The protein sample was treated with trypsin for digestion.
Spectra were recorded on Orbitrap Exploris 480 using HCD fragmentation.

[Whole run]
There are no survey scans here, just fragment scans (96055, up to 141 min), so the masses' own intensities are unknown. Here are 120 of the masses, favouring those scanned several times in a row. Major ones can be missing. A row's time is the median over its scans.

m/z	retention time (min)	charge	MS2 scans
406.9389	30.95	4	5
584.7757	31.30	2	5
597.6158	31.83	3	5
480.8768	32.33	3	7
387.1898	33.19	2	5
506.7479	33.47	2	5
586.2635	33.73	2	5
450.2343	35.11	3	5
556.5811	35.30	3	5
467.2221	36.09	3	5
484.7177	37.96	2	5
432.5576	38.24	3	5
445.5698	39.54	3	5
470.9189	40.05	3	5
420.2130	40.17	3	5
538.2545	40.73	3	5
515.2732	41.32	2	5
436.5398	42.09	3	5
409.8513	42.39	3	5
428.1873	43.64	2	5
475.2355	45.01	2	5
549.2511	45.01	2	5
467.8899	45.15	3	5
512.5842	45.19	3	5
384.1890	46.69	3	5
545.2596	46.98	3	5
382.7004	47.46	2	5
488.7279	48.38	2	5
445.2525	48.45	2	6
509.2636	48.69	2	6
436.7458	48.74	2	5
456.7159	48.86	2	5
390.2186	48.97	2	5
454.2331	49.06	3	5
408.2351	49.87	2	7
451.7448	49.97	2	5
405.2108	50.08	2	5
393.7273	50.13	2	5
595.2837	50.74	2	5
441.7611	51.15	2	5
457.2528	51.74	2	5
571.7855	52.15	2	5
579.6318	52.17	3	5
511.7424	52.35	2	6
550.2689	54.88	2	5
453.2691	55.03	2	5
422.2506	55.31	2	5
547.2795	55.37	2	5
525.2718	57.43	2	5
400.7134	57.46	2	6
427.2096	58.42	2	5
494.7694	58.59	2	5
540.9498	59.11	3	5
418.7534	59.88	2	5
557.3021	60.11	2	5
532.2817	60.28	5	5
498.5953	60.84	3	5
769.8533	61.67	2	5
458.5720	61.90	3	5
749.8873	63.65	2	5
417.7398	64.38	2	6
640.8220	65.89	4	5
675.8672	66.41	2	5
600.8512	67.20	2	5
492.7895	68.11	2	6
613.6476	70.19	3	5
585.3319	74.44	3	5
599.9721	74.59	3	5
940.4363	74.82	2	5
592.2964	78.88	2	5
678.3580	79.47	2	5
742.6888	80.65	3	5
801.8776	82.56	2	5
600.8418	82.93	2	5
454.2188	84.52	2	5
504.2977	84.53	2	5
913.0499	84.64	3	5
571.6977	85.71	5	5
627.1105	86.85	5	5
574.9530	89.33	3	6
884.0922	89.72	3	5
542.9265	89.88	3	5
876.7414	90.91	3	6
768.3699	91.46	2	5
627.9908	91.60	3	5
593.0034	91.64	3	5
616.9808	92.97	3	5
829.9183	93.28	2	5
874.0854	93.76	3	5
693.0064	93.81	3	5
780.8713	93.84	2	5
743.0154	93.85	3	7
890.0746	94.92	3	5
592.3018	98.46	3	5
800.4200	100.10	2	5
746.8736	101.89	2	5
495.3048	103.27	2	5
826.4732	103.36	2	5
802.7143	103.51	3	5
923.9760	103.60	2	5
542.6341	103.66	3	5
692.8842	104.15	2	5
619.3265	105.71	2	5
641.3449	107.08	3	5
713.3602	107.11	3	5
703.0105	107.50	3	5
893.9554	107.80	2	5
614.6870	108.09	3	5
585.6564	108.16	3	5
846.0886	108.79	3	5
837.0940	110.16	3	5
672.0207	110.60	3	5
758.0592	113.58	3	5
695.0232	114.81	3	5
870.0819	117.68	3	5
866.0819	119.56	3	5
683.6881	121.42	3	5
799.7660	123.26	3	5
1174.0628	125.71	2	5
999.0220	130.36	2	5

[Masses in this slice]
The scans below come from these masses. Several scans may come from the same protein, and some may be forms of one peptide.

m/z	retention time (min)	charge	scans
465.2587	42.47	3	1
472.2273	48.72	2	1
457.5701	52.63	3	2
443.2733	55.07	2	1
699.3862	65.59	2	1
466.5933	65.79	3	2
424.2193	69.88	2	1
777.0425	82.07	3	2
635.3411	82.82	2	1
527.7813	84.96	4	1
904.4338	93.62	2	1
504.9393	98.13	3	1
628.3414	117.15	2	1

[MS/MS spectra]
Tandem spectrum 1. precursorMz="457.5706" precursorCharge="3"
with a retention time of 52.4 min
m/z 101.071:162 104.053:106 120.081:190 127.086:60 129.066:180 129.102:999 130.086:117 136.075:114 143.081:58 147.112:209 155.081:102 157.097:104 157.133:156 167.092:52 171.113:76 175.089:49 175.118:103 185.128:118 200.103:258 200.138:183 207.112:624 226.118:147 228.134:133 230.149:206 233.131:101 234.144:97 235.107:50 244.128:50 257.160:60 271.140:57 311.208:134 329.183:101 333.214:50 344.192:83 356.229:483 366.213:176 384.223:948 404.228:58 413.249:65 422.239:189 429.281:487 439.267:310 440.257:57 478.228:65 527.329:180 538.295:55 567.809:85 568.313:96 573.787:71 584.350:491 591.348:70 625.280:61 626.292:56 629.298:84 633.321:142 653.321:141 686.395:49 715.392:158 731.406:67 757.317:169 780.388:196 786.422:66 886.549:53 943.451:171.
Proposed peptides: {"IADKYFGQDVSK": "very strong"}
Fragment ions:
m/z 101.071:162(Imm-Q) 104.053:106(unassigned) 120.081:190(Imm-F) 127.086:60(unassigned) 129.066:180(unassigned) 129.102:999(y1-H2O) 130.086:117(y1-NH3) 136.075:114(Imm-Y) 143.081:58(unassigned) 147.112:209(y1) 155.081:102(unassigned) 157.097:104(unassigned) 157.133:156(a2) 167.092:52(unassigned) 171.113:76(unassigned) 175.089:49(unassigned) 175.118:103(unassigned) 185.128:118(b2) 200.103:258(unassigned) 200.138:183(unassigned) 207.112:624(unassigned) 226.118:147(unassigned) 228.134:133(unassigned) 230.149:206(unassigned) 233.131:101(unassigned) 234.144:97(y2) 235.107:50(unassigned) 244.128:50(unassigned) 257.160:60(unassigned) 271.140:57(unassigned) 311.208:134(unassigned) 329.183:101(unassigned) 333.214:50(y3) 344.192:83(unassigned) 356.229:483(unassigned) 366.213:176(unassigned) 384.223:948(unassigned) 404.228:58(unassigned) 413.249:65(unassigned) 422.239:189(unassigned) 429.281:487(unassigned) 439.267:310(unassigned) 440.257:57(unassigned) 478.228:65(unassigned) 527.329:180(unassigned) 538.295:55(unassigned) 567.809:85(unassigned) 568.313:96(unassigned) 573.787:71(unassigned) 584.350:491(unassigned) 591.348:70(unassigned) 625.280:61(unassigned) 626.292:56(unassigned) 629.298:84(unassigned) 633.321:142(y6) 653.321:141(unassigned) 686.395:49(unassigned) 715.392:158(unassigned) 731.406:67(unassigned) 757.317:169(unassigned) 780.388:196(y7) 786.422:66(unassigned) 886.549:53(unassigned) 943.451:171(y8).

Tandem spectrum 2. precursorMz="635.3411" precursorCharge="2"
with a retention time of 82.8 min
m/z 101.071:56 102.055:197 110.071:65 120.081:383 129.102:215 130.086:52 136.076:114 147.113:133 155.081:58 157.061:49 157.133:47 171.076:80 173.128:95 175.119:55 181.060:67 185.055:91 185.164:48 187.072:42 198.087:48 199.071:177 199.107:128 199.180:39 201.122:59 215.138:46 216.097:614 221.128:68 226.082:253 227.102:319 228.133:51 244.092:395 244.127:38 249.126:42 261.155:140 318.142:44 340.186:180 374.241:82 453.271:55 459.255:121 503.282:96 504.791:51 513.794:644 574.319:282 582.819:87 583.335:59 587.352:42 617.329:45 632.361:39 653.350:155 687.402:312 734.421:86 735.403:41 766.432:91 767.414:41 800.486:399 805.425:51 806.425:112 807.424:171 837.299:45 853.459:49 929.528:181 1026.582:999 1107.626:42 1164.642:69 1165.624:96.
Proposed peptides: {"NEPELLAEINK": "very strong"}
Fragment ions:
m/z 101.071:56(unassigned) 102.055:197(Imm-E) 110.071:65(unassigned) 120.081:383(unassigned) 129.102:215(y1-H2O) 130.086:52(y1-NH3) 136.076:114(unassigned) 147.113:133(y1) 155.081:58(unassigned) 157.061:49(unassigned) 157.133:47(unassigned) 171.076:80(unassigned) 173.128:95(unassigned) 175.119:55(unassigned) 181.060:67(unassigned) 185.055:91(unassigned) 185.164:48(unassigned) 187.072:42(unassigned) 198.087:48(unassigned) 199.071:177(unassigned) 199.107:128(int EP-CO) 199.180:39(unassigned) 201.122:59(unassigned) 215.138:46(unassigned) 216.097:614(a2) 221.128:68(unassigned) 226.082:253(b2-H2O) 227.102:319(int EP) 228.133:51(int IN) 244.092:395(b2) 244.127:38(y2-NH3) 249.126:42(unassigned) 261.155:140(y2) 318.142:44(unassigned) 340.186:180(int PEL) 374.241:82(y3) 453.271:55(int PELL) 459.255:121(unassigned) 503.282:96(y4) 504.791:51(y9-H2O²⁺) 513.794:644(y9²⁺) 574.319:282(y5) 582.819:87(unassigned) 583.335:59(unassigned) 587.352:42(unassigned) 617.329:45(unassigned) 632.361:39(unassigned) 653.350:155(int PELLAE) 687.402:312(y6) 734.421:86(unassigned) 735.403:41(unassigned) 766.432:91(unassigned) 767.414:41(unassigned) 800.486:399(y7) 805.425:51(unassigned) 806.425:112(unassigned) 807.424:171(unassigned) 837.299:45(unassigned) 853.459:49(unassigned) 929.528:181(y8) 1026.582:999(y9) 1107.626:42(unassigned) 1164.642:69(unassigned) 1165.624:96(unassigned).
Apparently also in the isolation window: QHEQSEDATFTVGPYLFKPSQK/4 at m/z 635.06, with 459.255: y4 | 587.352: y5 | 734.421: y6 | 1164.642: y10

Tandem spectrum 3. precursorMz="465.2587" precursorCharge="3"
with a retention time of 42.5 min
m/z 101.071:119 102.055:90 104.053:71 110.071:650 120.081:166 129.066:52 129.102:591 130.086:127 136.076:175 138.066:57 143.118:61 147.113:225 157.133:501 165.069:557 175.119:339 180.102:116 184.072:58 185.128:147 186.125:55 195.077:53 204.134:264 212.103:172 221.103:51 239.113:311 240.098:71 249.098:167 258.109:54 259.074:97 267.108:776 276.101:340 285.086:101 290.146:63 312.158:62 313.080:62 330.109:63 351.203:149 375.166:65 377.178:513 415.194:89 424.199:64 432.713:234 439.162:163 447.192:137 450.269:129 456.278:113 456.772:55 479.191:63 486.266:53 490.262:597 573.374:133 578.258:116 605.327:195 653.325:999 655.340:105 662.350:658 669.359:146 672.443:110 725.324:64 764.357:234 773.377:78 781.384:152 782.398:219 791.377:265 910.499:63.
Proposed peptides: {"ALADIKADGTYKK": "strong"}
Fragment ions:
m/z 101.071:119(unassigned) 102.055:90(unassigned) 104.053:71(unassigned) 110.071:650(unassigned) 120.081:166(unassigned) 129.066:52(unassigned) 129.102:591(y1-H2O) 130.086:127(y1-NH3) 136.076:175(Imm-Y) 138.066:57(unassigned) 143.118:61(unassigned) 147.113:225(y1) 157.133:501(a2) 165.069:557(unassigned) 175.119:339(unassigned) 180.102:116(unassigned) 184.072:58(unassigned) 185.128:147(b2) 186.125:55(unassigned) 195.077:53(unassigned) 204.134:264(unassigned) 212.103:172(unassigned) 221.103:51(unassigned) 239.113:311(unassigned) 240.098:71(unassigned) 249.098:167(unassigned) 258.109:54(unassigned) 259.074:97(unassigned) 267.108:776(unassigned) 276.101:340(unassigned) 285.086:101(unassigned) 290.146:63(unassigned) 312.158:62(unassigned) 313.080:62(unassigned) 330.109:63(unassigned) 351.203:149(unassigned) 375.166:65(unassigned) 377.178:513(unassigned) 415.194:89(unassigned) 424.199:64(unassigned) 432.713:234(unassigned) 439.162:163(unassigned) 447.192:137(unassigned) 450.269:129(unassigned) 456.278:113(unassigned) 456.772:55(unassigned) 479.191:63(unassigned) 486.266:53(unassigned) 490.262:597(unassigned) 573.374:133(unassigned) 578.258:116(unassigned) 605.327:195(y11²⁺) 653.325:999(unassigned) 655.340:105(unassigned) 662.350:658(unassigned) 669.359:146(unassigned) 672.443:110(unassigned) 725.324:64(unassigned) 764.357:234(unassigned) 773.377:78(unassigned) 781.384:152(unassigned) 782.398:219(y7) 791.377:265(unassigned) 910.499:63(y8).
Apparently also in the isolation window: M(ox)QYLSDR/2 at m/z 464.71, with 175.119: y1 | 276.101: b2 | 290.146: y2 | 377.178: y3 | 439.162: b3 | 490.262: y4 | 653.325: y5 | 781.384: y6

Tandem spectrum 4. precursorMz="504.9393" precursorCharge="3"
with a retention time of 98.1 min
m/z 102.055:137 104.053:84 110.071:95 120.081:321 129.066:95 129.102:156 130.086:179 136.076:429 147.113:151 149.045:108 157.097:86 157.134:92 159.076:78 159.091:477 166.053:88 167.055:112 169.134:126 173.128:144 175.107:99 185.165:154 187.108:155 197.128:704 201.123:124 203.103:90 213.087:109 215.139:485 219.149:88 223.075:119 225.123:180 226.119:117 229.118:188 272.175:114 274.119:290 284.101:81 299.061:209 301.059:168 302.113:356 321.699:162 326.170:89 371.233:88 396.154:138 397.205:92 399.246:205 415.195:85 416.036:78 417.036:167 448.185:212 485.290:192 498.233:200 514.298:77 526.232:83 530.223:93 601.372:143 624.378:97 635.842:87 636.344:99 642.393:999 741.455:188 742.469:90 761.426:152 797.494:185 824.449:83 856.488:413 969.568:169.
Proposed peptides: {"EIDWIDVPLREK": "very strong"}
Fragment ions:
m/z 102.055:137(a1) 104.053:84(unassigned) 110.071:95(unassigned) 120.081:321(unassigned) 129.066:95(unassigned) 129.102:156(y1-H2O) 130.086:179(y1-NH3) 136.076:429(unassigned) 147.113:151(y1) 149.045:108(unassigned) 157.097:86(unassigned) 157.134:92(unassigned) 159.076:78(unassigned) 159.091:477(Imm-W) 166.053:88(unassigned) 167.055:112(unassigned) 169.134:126(unassigned) 173.128:144(unassigned) 175.107:99(unassigned) 185.165:154(unassigned) 187.108:155(unassigned) 197.128:704(unassigned) 201.123:124(unassigned) 203.103:90(unassigned) 213.087:109(unassigned) 215.139:485(a2) 219.149:88(unassigned) 223.075:119(unassigned) 225.123:180(b2-H2O) 226.119:117(unassigned) 229.118:188(unassigned) 272.175:114(unassigned) 274.119:290(unassigned) 284.101:81(unassigned) 299.061:209(unassigned) 301.059:168(unassigned) 302.113:356(unassigned) 321.699:162(y5²⁺) 326.170:89(unassigned) 371.233:88(y6²⁺) 396.154:138(unassigned) 397.205:92(unassigned) 399.246:205(unassigned) 415.195:85(int IDW) 416.036:78(unassigned) 417.036:167(unassigned) 448.185:212(unassigned) 485.290:192(y8²⁺) 498.233:200(unassigned) 514.298:77(unassigned) 526.232:83(b4-H2O) 530.223:93(int DWID) 601.372:143(unassigned) 624.378:97(y5-H2O) 635.842:87(y10²⁺) 636.344:99(y10²⁺ iso1) 642.393:999(y5) 741.455:188(y6) 742.469:90(unassigned) 761.426:152(unassigned) 797.494:185(unassigned) 824.449:83(unassigned) 856.488:413(y7) 969.568:169(y8).

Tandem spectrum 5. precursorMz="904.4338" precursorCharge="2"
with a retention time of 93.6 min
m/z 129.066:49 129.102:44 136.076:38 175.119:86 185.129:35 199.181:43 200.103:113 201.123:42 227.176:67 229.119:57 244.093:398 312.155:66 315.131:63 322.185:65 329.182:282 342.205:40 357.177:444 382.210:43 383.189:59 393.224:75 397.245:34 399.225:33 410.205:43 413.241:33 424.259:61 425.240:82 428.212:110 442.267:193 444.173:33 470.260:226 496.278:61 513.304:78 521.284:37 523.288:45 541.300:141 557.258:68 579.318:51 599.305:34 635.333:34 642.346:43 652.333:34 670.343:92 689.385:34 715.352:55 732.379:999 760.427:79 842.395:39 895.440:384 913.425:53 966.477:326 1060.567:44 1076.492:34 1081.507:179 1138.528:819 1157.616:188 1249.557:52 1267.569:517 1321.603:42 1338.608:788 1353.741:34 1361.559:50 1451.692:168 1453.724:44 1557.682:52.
Proposed peptides: {"GADLLAEGDAYPNQAFR": "very strong"}
Fragment ions:
m/z 129.066:49(b2) 129.102:44(unassigned) 136.076:38(Imm-Y) 175.119:86(y1) 185.129:35(int LA) 199.181:43(int LL-CO) 200.103:113(unassigned) 201.123:42(int DL-CO) 227.176:67(int LL) 229.119:57(int DL) 244.093:398(b3) 312.155:66(unassigned) 315.131:63(unassigned) 322.185:65(y2) 329.182:282(a4) 342.205:40(int DLL) 357.177:444(b4) 382.210:43(unassigned) 383.189:59(unassigned) 393.224:75(y3) 397.245:34(unassigned) 399.225:33(unassigned) 410.205:43(unassigned) 413.241:33(int ADLL) 424.259:61(unassigned) 425.240:82(unassigned) 428.212:110(unassigned) 442.267:193(a5) 444.173:33(unassigned) 470.260:226(b5) 496.278:61(unassigned) 513.304:78(a6) 521.284:37(y4) 523.288:45(b6-H2O) 541.300:141(b6) 557.258:68(unassigned) 579.318:51(unassigned) 599.305:34(unassigned) 635.333:34(unassigned) 642.346:43(a7) 652.333:34(b7-H2O) 670.343:92(b7) 689.385:34(unassigned) 715.352:55(y6-NH3) 732.379:999(y6) 760.427:79(unassigned) 842.395:39(b9) 895.440:384(y7) 913.425:53(b10) 966.477:326(y8) 1060.567:44(unassigned) 1076.492:34(b11) 1081.507:179(y9) 1138.528:819(y10) 1157.616:188(unassigned) 1249.557:52(y11-H2O) 1267.569:517(y11) 1321.603:42(unassigned) 1338.608:788(y12) 1353.741:34(unassigned) 1361.559:50(unassigned) 1451.692:168(y13) 1453.724:44(unassigned) 1557.682:52(unassigned).
Apparently also in the isolation window: AQYTM(ox)TFDHYSPVPSNVATEIQAK/3 at m/z 905.43, with 200.103: b2 | 689.385: y6 | 1060.567: y10 | 1157.616: y11 | 1353.741: y13

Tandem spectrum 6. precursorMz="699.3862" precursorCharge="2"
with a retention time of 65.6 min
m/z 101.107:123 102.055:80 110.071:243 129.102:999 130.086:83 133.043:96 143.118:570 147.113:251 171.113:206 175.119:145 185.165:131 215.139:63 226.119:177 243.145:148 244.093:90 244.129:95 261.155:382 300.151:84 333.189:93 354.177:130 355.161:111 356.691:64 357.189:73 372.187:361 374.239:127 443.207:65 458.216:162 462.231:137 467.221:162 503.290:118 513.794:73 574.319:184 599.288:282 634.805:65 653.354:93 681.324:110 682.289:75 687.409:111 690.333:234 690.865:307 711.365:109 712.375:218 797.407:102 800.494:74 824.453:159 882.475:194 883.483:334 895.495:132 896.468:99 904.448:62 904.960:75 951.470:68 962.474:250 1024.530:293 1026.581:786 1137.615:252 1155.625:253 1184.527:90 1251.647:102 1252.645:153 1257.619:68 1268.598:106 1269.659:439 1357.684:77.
Relative to scan 2, this peptide measures about 128.09 Da heavier. The peaks in common include scan 2's y1, y2, y3, y5, y6, y7, y9 and y9²⁺. Moved by the same mass: scan 2's b2 to 372.187 (b3 here).
Proposed peptides: {"KNEPELLAEINK": "very strong"}
Fragment ions:
m/z 101.107:123(a1) 102.055:80(Imm-E) 110.071:243(unassigned) 129.102:999(y1-H2O) 130.086:83(y1-NH3) 133.043:96(unassigned) 143.118:570(unassigned) 147.113:251(y1) 171.113:206(unassigned) 175.119:145(unassigned) 185.165:131(unassigned) 215.139:63(unassigned) 226.119:177(b2-NH3) 243.145:148(b2) 244.093:90(int NE) 244.129:95(y2-NH3) 261.155:382(y2) 300.151:84(unassigned) 333.189:93(unassigned) 354.177:130(b3-H2O) 355.161:111(b3-NH3) 356.691:64(unassigned) 357.189:73(unassigned) 372.187:361(b3) 374.239:127(y3) 443.207:65(unassigned) 458.216:162(unassigned) 462.231:137(unassigned) 467.221:162(unassigned) 503.290:118(unassigned) 513.794:73(y9²⁺) 574.319:184(y5) 599.288:282(unassigned) 634.805:65(unassigned) 653.354:93(int PELLAE) 681.324:110(unassigned) 682.289:75(unassigned) 687.409:111(y6) 690.333:234(unassigned) 690.865:307(precursor-NH3²⁺) 711.365:109(b6) 712.375:218(unassigned) 797.407:102(unassigned) 800.494:74(y7) 824.453:159(b7) 882.475:194(unassigned) 883.483:334(unassigned) 895.495:132(b8) 896.468:99(unassigned) 904.448:62(unassigned) 904.960:75(unassigned) 951.470:68(unassigned) 962.474:250(unassigned) 1024.530:293(b9) 1026.581:786(y9) 1137.615:252(b10) 1155.625:253(y10) 1184.527:90(unassigned) 1251.647:102(b11) 1252.645:153(y11-NH3) 1257.619:68(unassigned) 1268.598:106(unassigned) 1269.659:439(y11) 1357.684:77(unassigned).

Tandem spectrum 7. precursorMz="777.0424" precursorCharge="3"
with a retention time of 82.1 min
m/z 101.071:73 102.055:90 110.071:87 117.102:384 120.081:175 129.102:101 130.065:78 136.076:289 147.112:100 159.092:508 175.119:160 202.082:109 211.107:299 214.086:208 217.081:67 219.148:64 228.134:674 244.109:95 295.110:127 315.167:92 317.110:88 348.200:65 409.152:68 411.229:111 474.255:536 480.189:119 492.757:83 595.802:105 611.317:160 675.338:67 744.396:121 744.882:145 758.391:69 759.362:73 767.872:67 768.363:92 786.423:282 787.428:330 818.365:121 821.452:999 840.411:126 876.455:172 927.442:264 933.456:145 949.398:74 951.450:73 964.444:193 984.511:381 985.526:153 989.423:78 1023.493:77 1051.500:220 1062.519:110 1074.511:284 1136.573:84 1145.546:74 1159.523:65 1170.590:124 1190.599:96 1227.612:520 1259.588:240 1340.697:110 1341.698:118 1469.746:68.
Proposed peptides: {"VQSNADGSTEIGWYPLHPTEK": "very strong"}
Fragment ions:
m/z 101.071:73(Imm-Q) 102.055:90(Imm-E) 110.071:87(Imm-H) 117.102:384(unassigned) 120.081:175(unassigned) 129.102:101(y1-H2O) 130.065:78(unassigned) 136.076:289(Imm-Y) 147.112:100(y1) 159.092:508(Imm-W) 175.119:160(unassigned) 202.082:109(int SN) 211.107:299(b2-NH3) 214.086:208(unassigned) 217.081:67(unassigned) 219.148:64(unassigned) 228.134:674(b2) 244.109:95(int GW) 295.110:127(unassigned) 315.167:92(b3) 317.110:88(unassigned) 348.200:65(int PLH) 409.152:68(unassigned) 411.229:111(y7²⁺) 474.255:536(y4) 480.189:119(unassigned) 492.757:83(y8²⁺) 595.802:105(unassigned) 611.317:160(y5) 675.338:67(unassigned) 744.396:121(unassigned) 744.882:145(unassigned) 758.391:69(unassigned) 759.362:73(unassigned) 767.872:67(unassigned) 768.363:92(unassigned) 786.423:282(unassigned) 787.428:330(unassigned) 818.365:121(unassigned) 821.452:999(y7) 840.411:126(unassigned) 876.455:172(unassigned) 927.442:264(unassigned) 933.456:145(unassigned) 949.398:74(unassigned) 951.450:73(unassigned) 964.444:193(unassigned) 984.511:381(y8) 985.526:153(unassigned) 989.423:78(b10) 1023.493:77(unassigned) 1051.500:220(y19²⁺) 1062.519:110(unassigned) 1074.511:284(unassigned) 1136.573:84(unassigned) 1145.546:74(unassigned) 1159.523:65(b12) 1170.590:124(y9) 1190.599:96(unassigned) 1227.612:520(y10) 1259.588:240(unassigned) 1340.697:110(y11) 1341.698:118(y11 iso1) 1469.746:68(y12).

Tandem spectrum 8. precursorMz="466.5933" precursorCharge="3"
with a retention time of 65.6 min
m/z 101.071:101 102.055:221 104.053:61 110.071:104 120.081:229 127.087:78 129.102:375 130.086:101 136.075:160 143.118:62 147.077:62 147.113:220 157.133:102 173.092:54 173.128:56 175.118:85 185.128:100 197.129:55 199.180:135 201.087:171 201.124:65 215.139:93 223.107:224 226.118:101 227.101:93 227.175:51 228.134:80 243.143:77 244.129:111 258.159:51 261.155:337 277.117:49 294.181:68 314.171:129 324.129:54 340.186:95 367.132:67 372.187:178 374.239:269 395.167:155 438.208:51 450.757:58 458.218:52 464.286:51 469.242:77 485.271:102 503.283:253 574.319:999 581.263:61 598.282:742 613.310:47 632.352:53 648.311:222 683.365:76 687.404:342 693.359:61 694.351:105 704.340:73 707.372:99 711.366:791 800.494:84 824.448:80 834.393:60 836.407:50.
Same neutral mass as scan 6, in a different charge state and at about the same time. Recurring here: that scan's b6, b7, y1, y2, y3, y5, y6 and y7.
Proposed peptides: {"KNEPELLAEINK": "very strong"}
Fragment ions:
m/z 101.071:101(unassigned) 102.055:221(Imm-E) 104.053:61(unassigned) 110.071:104(unassigned) 120.081:229(unassigned) 127.087:78(unassigned) 129.102:375(y1-H2O) 130.086:101(y1-NH3) 136.075:160(unassigned) 143.118:62(unassigned) 147.077:62(unassigned) 147.113:220(y1) 157.133:102(int LA-CO) 173.092:54(int AE-CO) 173.128:56(unassigned) 175.118:85(unassigned) 185.128:100(int LA) 197.129:55(unassigned) 199.180:135(int LL-CO) 201.087:171(int AE) 201.124:65(unassigned) 215.139:93(unassigned) 223.107:224(unassigned) 226.118:101(b2-NH3) 227.101:93(int EP) 227.175:51(int LL) 228.134:80(int IN) 243.143:77(b2) 244.129:111(y2-NH3) 258.159:51(unassigned) 261.155:337(y2) 277.117:49(unassigned) 294.181:68(unassigned) 314.171:129(int LAE) 324.129:54(unassigned) 340.186:95(int PEL) 367.132:67(unassigned) 372.187:178(b3) 374.239:269(y3) 395.167:155(unassigned) 438.208:51(unassigned) 450.757:58(unassigned) 458.218:52(unassigned) 464.286:51(unassigned) 469.242:77(b4) 485.271:102(y4-H2O) 503.283:253(y4) 574.319:999(y5) 581.263:61(unassigned) 598.282:742(b5) 613.310:47(unassigned) 632.352:53(unassigned) 648.311:222(unassigned) 683.365:76(unassigned) 687.404:342(y6) 693.359:61(b6-H2O) 694.351:105(unassigned) 704.340:73(unassigned) 707.372:99(unassigned) 711.366:791(b6) 800.494:84(y7) 824.448:80(b7) 834.393:60(unassigned) 836.407:50(unassigned).

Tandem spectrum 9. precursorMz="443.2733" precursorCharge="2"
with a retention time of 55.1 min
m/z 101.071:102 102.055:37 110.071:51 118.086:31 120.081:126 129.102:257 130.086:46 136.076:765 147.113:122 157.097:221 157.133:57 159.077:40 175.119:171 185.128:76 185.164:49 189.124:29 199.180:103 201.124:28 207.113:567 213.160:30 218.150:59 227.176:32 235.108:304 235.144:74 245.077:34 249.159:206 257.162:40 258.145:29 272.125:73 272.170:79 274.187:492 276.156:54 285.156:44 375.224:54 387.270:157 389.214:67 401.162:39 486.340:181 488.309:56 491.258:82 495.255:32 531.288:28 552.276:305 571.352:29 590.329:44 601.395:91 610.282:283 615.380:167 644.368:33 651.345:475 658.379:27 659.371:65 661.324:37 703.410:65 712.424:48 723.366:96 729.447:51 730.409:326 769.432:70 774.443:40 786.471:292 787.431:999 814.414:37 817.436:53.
Proposed peptides: {"VGQLLVEK": "very strong"}
Fragment ions:
m/z 101.071:102(Imm-Q) 102.055:37(Imm-E) 110.071:51(unassigned) 118.086:31(unassigned) 120.081:126(unassigned) 129.102:257(a2) 130.086:46(y1-NH3) 136.076:765(unassigned) 147.113:122(y1) 157.097:221(b2) 157.133:57(unassigned) 159.077:40(unassigned) 175.119:171(unassigned) 185.128:76(unassigned) 185.164:49(unassigned) 189.124:29(unassigned) 199.180:103(unassigned) 201.124:28(unassigned) 207.113:567(unassigned) 213.160:30(unassigned) 218.150:59(unassigned) 227.176:32(unassigned) 235.108:304(unassigned) 235.144:74(unassigned) 245.077:34(unassigned) 249.159:206(unassigned) 257.162:40(a3) 258.145:29(y2-H2O) 272.125:73(unassigned) 272.170:79(unassigned) 274.187:492(unassigned) 276.156:54(y2) 285.156:44(b3) 375.224:54(y3) 387.270:157(unassigned) 389.214:67(unassigned) 401.162:39(unassigned) 486.340:181(unassigned) 488.309:56(y4) 491.258:82(unassigned) 495.255:32(unassigned) 531.288:28(unassigned) 552.276:305(unassigned) 571.352:29(unassigned) 590.329:44(unassigned) 601.395:91(y5) 610.282:283(unassigned) 615.380:167(unassigned) 644.368:33(unassigned) 651.345:475(unassigned) 658.379:27(unassigned) 659.371:65(unassigned) 661.324:37(unassigned) 703.410:65(unassigned) 712.424:48(y6-NH3) 723.366:96(unassigned) 729.447:51(y6) 730.409:326(unassigned) 769.432:70(unassigned) 774.443:40(unassigned) 786.471:292(y7) 787.431:999(unassigned) 814.414:37(unassigned) 817.436:53(unassigned).
Apparently also in the isolation window: VGDEVLVR/2 at m/z 443.75, with 175.119: y1 | 272.125: b3 | 274.187: y2 | 387.270: y3 | 486.340: y4 | 615.380: y5 | 730.409: y6 | 787.431: y7

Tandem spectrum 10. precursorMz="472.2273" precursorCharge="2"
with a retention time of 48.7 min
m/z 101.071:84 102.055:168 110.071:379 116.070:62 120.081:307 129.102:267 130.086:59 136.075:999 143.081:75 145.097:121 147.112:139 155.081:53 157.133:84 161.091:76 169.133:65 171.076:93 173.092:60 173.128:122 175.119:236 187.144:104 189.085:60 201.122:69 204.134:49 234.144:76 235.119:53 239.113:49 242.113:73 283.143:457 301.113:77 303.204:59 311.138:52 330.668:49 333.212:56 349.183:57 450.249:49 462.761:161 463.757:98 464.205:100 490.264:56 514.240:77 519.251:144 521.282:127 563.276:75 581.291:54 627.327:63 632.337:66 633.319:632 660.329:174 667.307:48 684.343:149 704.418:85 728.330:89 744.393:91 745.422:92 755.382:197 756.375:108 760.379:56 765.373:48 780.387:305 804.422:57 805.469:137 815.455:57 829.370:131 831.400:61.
Relative to scan 1, this peptide measures about 427.25 Da lighter. Shared peaks include that scan's y1, y2, y3, y6 and y7.
Proposed peptides: {"YFGQDVSK": "very strong"}
Fragment ions:
m/z 101.071:84(Imm-Q) 102.055:168(unassigned) 110.071:379(unassigned) 116.070:62(unassigned) 120.081:307(Imm-F) 129.102:267(y1-H2O) 130.086:59(y1-NH3) 136.075:999(Imm-Y) 143.081:75(unassigned) 145.097:121(unassigned) 147.112:139(y1) 155.081:53(unassigned) 157.133:84(unassigned) 161.091:76(unassigned) 169.133:65(unassigned) 171.076:93(unassigned) 173.092:60(unassigned) 173.128:122(unassigned) 175.119:236(unassigned) 187.144:104(unassigned) 189.085:60(unassigned) 201.122:69(unassigned) 204.134:49(unassigned) 234.144:76(y2) 235.119:53(unassigned) 239.113:49(unassigned) 242.113:73(unassigned) 283.143:457(a2) 301.113:77(int GQD) 303.204:59(unassigned) 311.138:52(b2) 330.668:49(unassigned) 333.212:56(y3) 349.183:57(unassigned) 450.249:49(unassigned) 462.761:161(unassigned) 463.757:98(unassigned) 464.205:100(unassigned) 490.264:56(unassigned) 514.240:77(unassigned) 519.251:144(unassigned) 521.282:127(unassigned) 563.276:75(unassigned) 581.291:54(unassigned) 627.327:63(unassigned) 632.337:66(unassigned) 633.319:632(y6) 660.329:174(unassigned) 667.307:48(unassigned) 684.343:149(unassigned) 704.418:85(unassigned) 728.330:89(unassigned) 744.393:91(unassigned) 745.422:92(unassigned) 755.382:197(unassigned) 756.375:108(unassigned) 760.379:56(unassigned) 765.373:48(unassigned) 780.387:305(y7) 804.422:57(unassigned) 805.469:137(unassigned) 815.455:57(unassigned) 829.370:131(unassigned) 831.400:61(unassigned).
Apparently also in the isolation window: AHAAYLEPVDSSR/3 at m/z 472.57, with 175.119: y1 | 349.183: y3 | 464.205: y4 | 514.240: b5 | 563.276: y5 | 627.327: b6 | 660.329: y6

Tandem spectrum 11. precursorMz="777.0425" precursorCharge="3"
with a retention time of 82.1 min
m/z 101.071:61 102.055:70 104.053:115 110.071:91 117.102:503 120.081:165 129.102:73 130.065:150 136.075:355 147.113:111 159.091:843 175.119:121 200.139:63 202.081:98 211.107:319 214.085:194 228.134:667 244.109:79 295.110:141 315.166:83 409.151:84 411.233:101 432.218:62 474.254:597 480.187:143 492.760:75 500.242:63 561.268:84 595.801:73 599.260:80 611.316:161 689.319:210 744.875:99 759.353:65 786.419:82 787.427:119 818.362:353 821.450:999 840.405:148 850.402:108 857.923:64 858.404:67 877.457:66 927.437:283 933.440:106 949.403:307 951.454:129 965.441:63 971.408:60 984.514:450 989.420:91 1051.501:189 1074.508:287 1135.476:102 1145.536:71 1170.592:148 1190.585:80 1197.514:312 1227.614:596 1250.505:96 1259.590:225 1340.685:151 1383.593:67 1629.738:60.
Same precursor as scan 7 and at about the same time. The peaks in common include that scan's y7, y7²⁺, y8, y8²⁺, y9, y10, y11 and y19²⁺.
Proposed peptides: {"VQSNADGSTEIGWYPLHPTEK": "very strong"}
Fragment ions:
m/z 101.071:61(Imm-Q) 102.055:70(Imm-E) 104.053:115(unassigned) 110.071:91(Imm-H) 117.102:503(unassigned) 120.081:165(unassigned) 129.102:73(y1-H2O) 130.065:150(unassigned) 136.075:355(Imm-Y) 147.113:111(y1) 159.091:843(Imm-W) 175.119:121(unassigned) 200.139:63(a2) 202.081:98(int SN) 211.107:319(b2-NH3) 214.085:194(unassigned) 228.134:667(b2) 244.109:79(int GW) 295.110:141(unassigned) 315.166:83(b3) 409.151:84(unassigned) 411.233:101(y7²⁺) 432.218:62(unassigned) 474.254:597(y4) 480.187:143(unassigned) 492.760:75(y8²⁺) 500.242:63(b5) 561.268:84(unassigned) 595.801:73(unassigned) 599.260:80(unassigned) 611.316:161(y5) 689.319:210(unassigned) 744.875:99(unassigned) 759.353:65(unassigned) 786.419:82(unassigned) 787.427:119(unassigned) 818.362:353(unassigned) 821.450:999(y7) 840.405:148(unassigned) 850.402:108(unassigned) 857.923:64(y15²⁺) 858.404:67(unassigned) 877.457:66(unassigned) 927.437:283(unassigned) 933.440:106(unassigned) 949.403:307(unassigned) 951.454:129(unassigned) 965.441:63(unassigned) 971.408:60(b10-H2O) 984.514:450(y8) 989.420:91(b10) 1051.501:189(y19²⁺) 1074.508:287(unassigned) 1135.476:102(unassigned) 1145.536:71(unassigned) 1170.592:148(y9) 1190.585:80(unassigned) 1197.514:312(unassigned) 1227.614:596(y10) 1250.505:96(unassigned) 1259.590:225(unassigned) 1340.685:151(y11) 1383.593:67(unassigned) 1629.738:60(unassigned).
Apparently also in the isolation window: IGEVHDGAATMDWMEQEQER/3 at m/z 778.00, with 175.119: y1 | 432.218: y3 | 689.319: y5 | 818.362: y6 | 850.402: b9 | 949.403: y7 | 951.454: b10 | 1135.476: y8 | 1197.514: b12 | 1250.505: y9 | 1383.593: b13

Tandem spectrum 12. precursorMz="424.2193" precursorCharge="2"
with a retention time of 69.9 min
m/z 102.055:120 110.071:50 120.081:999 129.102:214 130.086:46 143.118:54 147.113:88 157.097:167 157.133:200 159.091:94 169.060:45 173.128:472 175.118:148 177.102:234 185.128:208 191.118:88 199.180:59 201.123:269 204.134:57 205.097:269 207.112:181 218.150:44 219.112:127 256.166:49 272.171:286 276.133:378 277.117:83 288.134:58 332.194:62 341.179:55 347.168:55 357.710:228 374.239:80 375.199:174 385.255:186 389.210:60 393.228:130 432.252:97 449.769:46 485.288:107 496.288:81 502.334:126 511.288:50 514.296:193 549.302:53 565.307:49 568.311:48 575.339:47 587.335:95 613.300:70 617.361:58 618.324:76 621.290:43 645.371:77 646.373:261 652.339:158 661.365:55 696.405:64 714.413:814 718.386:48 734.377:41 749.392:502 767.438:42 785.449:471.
Proposed peptides: {"EGFELPR": "very strong"}
Fragment ions:
m/z 102.055:120(a1) 110.071:50(unassigned) 120.081:999(Imm-F) 129.102:214(unassigned) 130.086:46(unassigned) 143.118:54(unassigned) 147.113:88(unassigned) 157.097:167(unassigned) 157.133:200(unassigned) 159.091:94(unassigned) 169.060:45(b2-H2O) 173.128:472(unassigned) 175.118:148(y1) 177.102:234(unassigned) 185.128:208(unassigned) 191.118:88(unassigned) 199.180:59(unassigned) 201.123:269(unassigned) 204.134:57(unassigned) 205.097:269(unassigned) 207.112:181(unassigned) 218.150:44(unassigned) 219.112:127(unassigned) 256.166:49(unassigned) 272.171:286(y2) 276.133:378(unassigned) 277.117:83(unassigned) 288.134:58(unassigned) 332.194:62(unassigned) 341.179:55(unassigned) 347.168:55(unassigned) 357.710:228(unassigned) 374.239:80(unassigned) 375.199:174(unassigned) 385.255:186(y3) 389.210:60(unassigned) 393.228:130(unassigned) 432.252:97(unassigned) 449.769:46(unassigned) 485.288:107(unassigned) 496.288:81(y4-H2O) 502.334:126(unassigned) 511.288:50(unassigned) 514.296:193(y4) 549.302:53(unassigned) 565.307:49(unassigned) 568.311:48(unassigned) 575.339:47(unassigned) 587.335:95(unassigned) 613.300:70(unassigned) 617.361:58(unassigned) 618.324:76(unassigned) 621.290:43(unassigned) 645.371:77(unassigned) 646.373:261(unassigned) 652.339:158(unassigned) 661.365:55(y5) 696.405:64(unassigned) 714.413:814(unassigned) 718.386:48(y6) 734.377:41(unassigned) 749.392:502(unassigned) 767.438:42(unassigned) 785.449:471(unassigned).
Apparently also in the isolation window: VGFALAPDKGLGK/3 at m/z 424.91, with 147.113: y1 | 157.097: b2 | 204.134: y2 | 374.239: y4 | 375.199: b4 | 502.334: y5 | 617.361: y6 | 714.413: y7 | 785.449: y8

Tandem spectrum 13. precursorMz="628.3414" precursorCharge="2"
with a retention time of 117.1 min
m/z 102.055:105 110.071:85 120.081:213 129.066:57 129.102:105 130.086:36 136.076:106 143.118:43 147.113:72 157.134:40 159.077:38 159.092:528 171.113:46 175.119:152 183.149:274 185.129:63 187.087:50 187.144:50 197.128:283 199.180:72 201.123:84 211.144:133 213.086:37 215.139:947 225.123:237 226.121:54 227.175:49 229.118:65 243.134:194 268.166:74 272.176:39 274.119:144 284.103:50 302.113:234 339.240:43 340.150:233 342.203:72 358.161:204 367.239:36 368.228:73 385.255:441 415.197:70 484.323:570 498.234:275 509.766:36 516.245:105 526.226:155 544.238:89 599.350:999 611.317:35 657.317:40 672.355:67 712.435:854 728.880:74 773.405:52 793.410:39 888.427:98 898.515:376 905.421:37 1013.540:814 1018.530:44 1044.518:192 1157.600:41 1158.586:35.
Compared with scan 4, the neutral mass is about 257.13 Da lighter. Shifted by that mass: that scan's y5 to 385.255 (y3 here), y6 to 484.323 (y4 here), y7 to 599.350 (y5 here), y8 to 712.435 (y6 here).
Proposed peptides: {"EIDWIDVPLR": "very strong"}
Fragment ions:
m/z 102.055:105(a1) 110.071:85(unassigned) 120.081:213(unassigned) 129.066:57(unassigned) 129.102:105(unassigned) 130.086:36(unassigned) 136.076:106(unassigned) 143.118:43(unassigned) 147.113:72(unassigned) 157.134:40(unassigned) 159.077:38(unassigned) 159.092:528(Imm-W) 171.113:46(unassigned) 175.119:152(y1) 183.149:274(int PL-CO) 185.129:63(unassigned) 187.087:50(unassigned) 187.144:50(unassigned) 197.128:283(int VP) 199.180:72(unassigned) 201.123:84(int ID-CO) 211.144:133(int PL) 213.086:37(unassigned) 215.139:947(a2) 225.123:237(b2-H2O) 226.121:54(unassigned) 227.175:49(unassigned) 229.118:65(int ID) 243.134:194(b2) 268.166:74(unassigned) 272.176:39(unassigned) 274.119:144(int DW-CO) 284.103:50(unassigned) 302.113:234(int DW) 339.240:43(unassigned) 340.150:233(b3-H2O) 342.203:72(unassigned) 358.161:204(b3) 367.239:36(unassigned) 368.228:73(y3-NH3) 385.255:441(y3) 415.197:70(int IDW) 484.323:570(y4) 498.234:275(unassigned) 509.766:36(unassigned) 516.245:105(a4) 526.226:155(b4-H2O) 544.238:89(b4) 599.350:999(y5) 611.317:35(unassigned) 657.317:40(b5) 672.355:67(unassigned) 712.435:854(y6) 728.880:74(unassigned) 773.405:52(unassigned) 793.410:39(unassigned) 888.427:98(unassigned) 898.515:376(y7) 905.421:37(unassigned) 1013.540:814(y8) 1018.530:44(unassigned) 1044.518:192(unassigned) 1157.600:41(unassigned) 1158.586:35(unassigned).

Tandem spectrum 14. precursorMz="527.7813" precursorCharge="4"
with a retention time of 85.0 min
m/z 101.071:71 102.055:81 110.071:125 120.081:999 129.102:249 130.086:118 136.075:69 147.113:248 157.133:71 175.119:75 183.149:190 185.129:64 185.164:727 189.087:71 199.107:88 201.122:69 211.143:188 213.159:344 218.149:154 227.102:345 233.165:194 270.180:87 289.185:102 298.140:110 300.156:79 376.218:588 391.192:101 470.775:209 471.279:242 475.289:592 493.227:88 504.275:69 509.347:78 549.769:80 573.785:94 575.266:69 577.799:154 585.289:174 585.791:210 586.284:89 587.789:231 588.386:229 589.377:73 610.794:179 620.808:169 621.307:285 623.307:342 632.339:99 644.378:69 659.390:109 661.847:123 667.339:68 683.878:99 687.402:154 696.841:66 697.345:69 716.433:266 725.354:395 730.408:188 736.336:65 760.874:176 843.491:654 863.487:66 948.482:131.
Proposed peptides: {"VLSDMAIHEPEAVGALVSAAK": "weak"}
Fragment ions:
m/z 101.071:71(unassigned) 102.055:81(Imm-E) 110.071:125(Imm-H) 120.081:999(unassigned) 129.102:249(y1-H2O) 130.086:118(y1-NH3) 136.075:69(unassigned) 147.113:248(y1) 157.133:71(unassigned) 175.119:75(unassigned) 183.149:190(unassigned) 185.129:64(unassigned) 185.164:727(a2) 189.087:71(unassigned) 199.107:88(unassigned) 201.122:69(y2-NH3) 211.143:188(unassigned) 213.159:344(b2) 218.149:154(y2) 227.102:345(unassigned) 233.165:194(unassigned) 270.180:87(unassigned) 289.185:102(y3) 298.140:110(int PEA) 300.156:79(int EAV) 376.218:588(y4) 391.192:101(unassigned) 470.775:209(unassigned) 471.279:242(unassigned) 475.289:592(y5) 493.227:88(unassigned) 504.275:69(unassigned) 509.347:78(unassigned) 549.769:80(unassigned) 573.785:94(unassigned) 575.266:69(unassigned) 577.799:154(unassigned) 585.289:174(unassigned) 585.791:210(unassigned) 586.284:89(unassigned) 587.789:231(unassigned) 588.386:229(unassigned) 589.377:73(unassigned) 610.794:179(unassigned) 620.808:169(unassigned) 621.307:285(unassigned) 623.307:342(unassigned) 632.339:99(unassigned) 644.378:69(unassigned) 659.390:109(unassigned) 661.847:123(unassigned) 667.339:68(unassigned) 683.878:99(unassigned) 687.402:154(unassigned) 696.841:66(b13²⁺) 697.345:69(b13²⁺ iso1) 716.433:266(y8) 725.354:395(b14²⁺) 730.408:188(unassigned) 736.336:65(unassigned) 760.874:176(b15²⁺) 843.491:654(unassigned) 863.487:66(unassigned) 948.482:131(y19²⁺).

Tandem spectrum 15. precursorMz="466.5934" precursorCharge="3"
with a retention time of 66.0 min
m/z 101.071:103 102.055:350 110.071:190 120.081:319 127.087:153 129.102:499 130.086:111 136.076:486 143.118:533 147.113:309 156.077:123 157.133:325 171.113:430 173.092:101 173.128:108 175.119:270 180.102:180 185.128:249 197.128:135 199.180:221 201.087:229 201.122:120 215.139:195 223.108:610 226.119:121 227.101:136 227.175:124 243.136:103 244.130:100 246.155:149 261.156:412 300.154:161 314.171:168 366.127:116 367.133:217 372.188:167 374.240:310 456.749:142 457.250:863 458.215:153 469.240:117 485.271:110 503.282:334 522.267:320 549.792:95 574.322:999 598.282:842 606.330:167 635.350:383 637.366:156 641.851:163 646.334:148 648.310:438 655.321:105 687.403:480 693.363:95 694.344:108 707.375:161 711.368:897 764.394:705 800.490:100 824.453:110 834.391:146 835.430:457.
Same precursor as scan 8 and at about the same time. The peaks in common include scan 8's b7, y1, y2, y3, y4, y5, y6 and y7.
Proposed peptides: {"KNEPELLAEINK": "very strong"}
Fragment ions:
m/z 101.071:103(unassigned) 102.055:350(Imm-E) 110.071:190(unassigned) 120.081:319(unassigned) 127.087:153(unassigned) 129.102:499(y1-H2O) 130.086:111(y1-NH3) 136.076:486(unassigned) 143.118:533(unassigned) 147.113:309(y1) 156.077:123(unassigned) 157.133:325(unassigned) 171.113:430(unassigned) 173.092:101(unassigned) 173.128:108(unassigned) 175.119:270(unassigned) 180.102:180(unassigned) 185.128:249(unassigned) 197.128:135(unassigned) 199.180:221(unassigned) 201.087:229(unassigned) 201.122:120(unassigned) 215.139:195(unassigned) 223.108:610(unassigned) 226.119:121(b2-NH3) 227.101:136(unassigned) 227.175:124(unassigned) 243.136:103(unassigned) 244.130:100(y2-NH3) 246.155:149(unassigned) 261.156:412(y2) 300.154:161(unassigned) 314.171:168(int LAE) 366.127:116(unassigned) 367.133:217(unassigned) 372.188:167(b3) 374.240:310(y3) 456.749:142(unassigned) 457.250:863(unassigned) 458.215:153(unassigned) 469.240:117(b4) 485.271:110(y4-H2O) 503.282:334(y4) 522.267:320(unassigned) 549.792:95(unassigned) 574.322:999(y5) 598.282:842(b5) 606.330:167(unassigned) 635.350:383(unassigned) 637.366:156(unassigned) 641.851:163(unassigned) 646.334:148(unassigned) 648.310:438(unassigned) 655.321:105(unassigned) 687.403:480(y6) 693.363:95(b6-H2O) 694.344:108(b6-NH3) 707.375:161(unassigned) 711.368:897(b6) 764.394:705(unassigned) 800.490:100(y7) 824.453:110(b7) 834.391:146(unassigned) 835.430:457(unassigned).

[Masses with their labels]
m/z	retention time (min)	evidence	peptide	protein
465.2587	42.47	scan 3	ALADIKADGTYKK	Solute-binding component of ABC transporter (Q1MAC1)
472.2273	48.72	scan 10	YFGQDVSK	Solute-binding component of ABC transporter (Q1MAC1)
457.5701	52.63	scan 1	IADKYFGQDVSK	Solute-binding component of ABC transporter (Q1MAC1)
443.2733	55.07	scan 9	VGQLLVEK	Glutamine amidotransferase domain-containing protein (Q1MAQ2)
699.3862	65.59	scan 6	KNEPELLAEINK	Solute-binding component of ABC transporter (Q1MAC1)
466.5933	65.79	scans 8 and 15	KNEPELLAEINK	Solute-binding component of ABC transporter (Q1MAC1)
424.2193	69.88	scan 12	EGFELPR	Glutamine amidotransferase domain-containing protein (Q1MAQ2)
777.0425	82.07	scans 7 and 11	VQSNADGSTEIGWYPLHPTEK	Glutamine amidotransferase domain-containing protein (Q1MAQ2)
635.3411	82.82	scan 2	NEPELLAEINK	Solute-binding component of ABC transporter (Q1MAC1)
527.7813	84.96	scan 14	VLSDMAIHEPEAVGALVSAAK (only a guess)	-
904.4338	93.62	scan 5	GADLLAEGDAYPNQAFR	Glutamine amidotransferase domain-containing protein (Q1MAQ2)
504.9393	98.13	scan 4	EIDWIDVPLREK	Glutamine amidotransferase domain-containing protein (Q1MAQ2)
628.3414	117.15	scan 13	EIDWIDVPLR	Glutamine amidotransferase domain-containing protein (Q1MAQ2)

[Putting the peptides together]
- Scans 1, 2, 3, 6, 8, 10 and 15: 5 peptides of Solute-binding component of ABC transporter (RL4634, Q1MAC1, Rhizobium johnstonii). These scans cover residues 221-257 of its 257 residues.
- Scans 4, 5, 7, 9, 11, 12 and 13: 6 peptides of Glutamine amidotransferase domain-containing protein (RL4500, Q1MAQ2, Rhizobium johnstonii). These scans cover residues 28-35, 79-90, 111-131 and 148-171 of its 250 residues.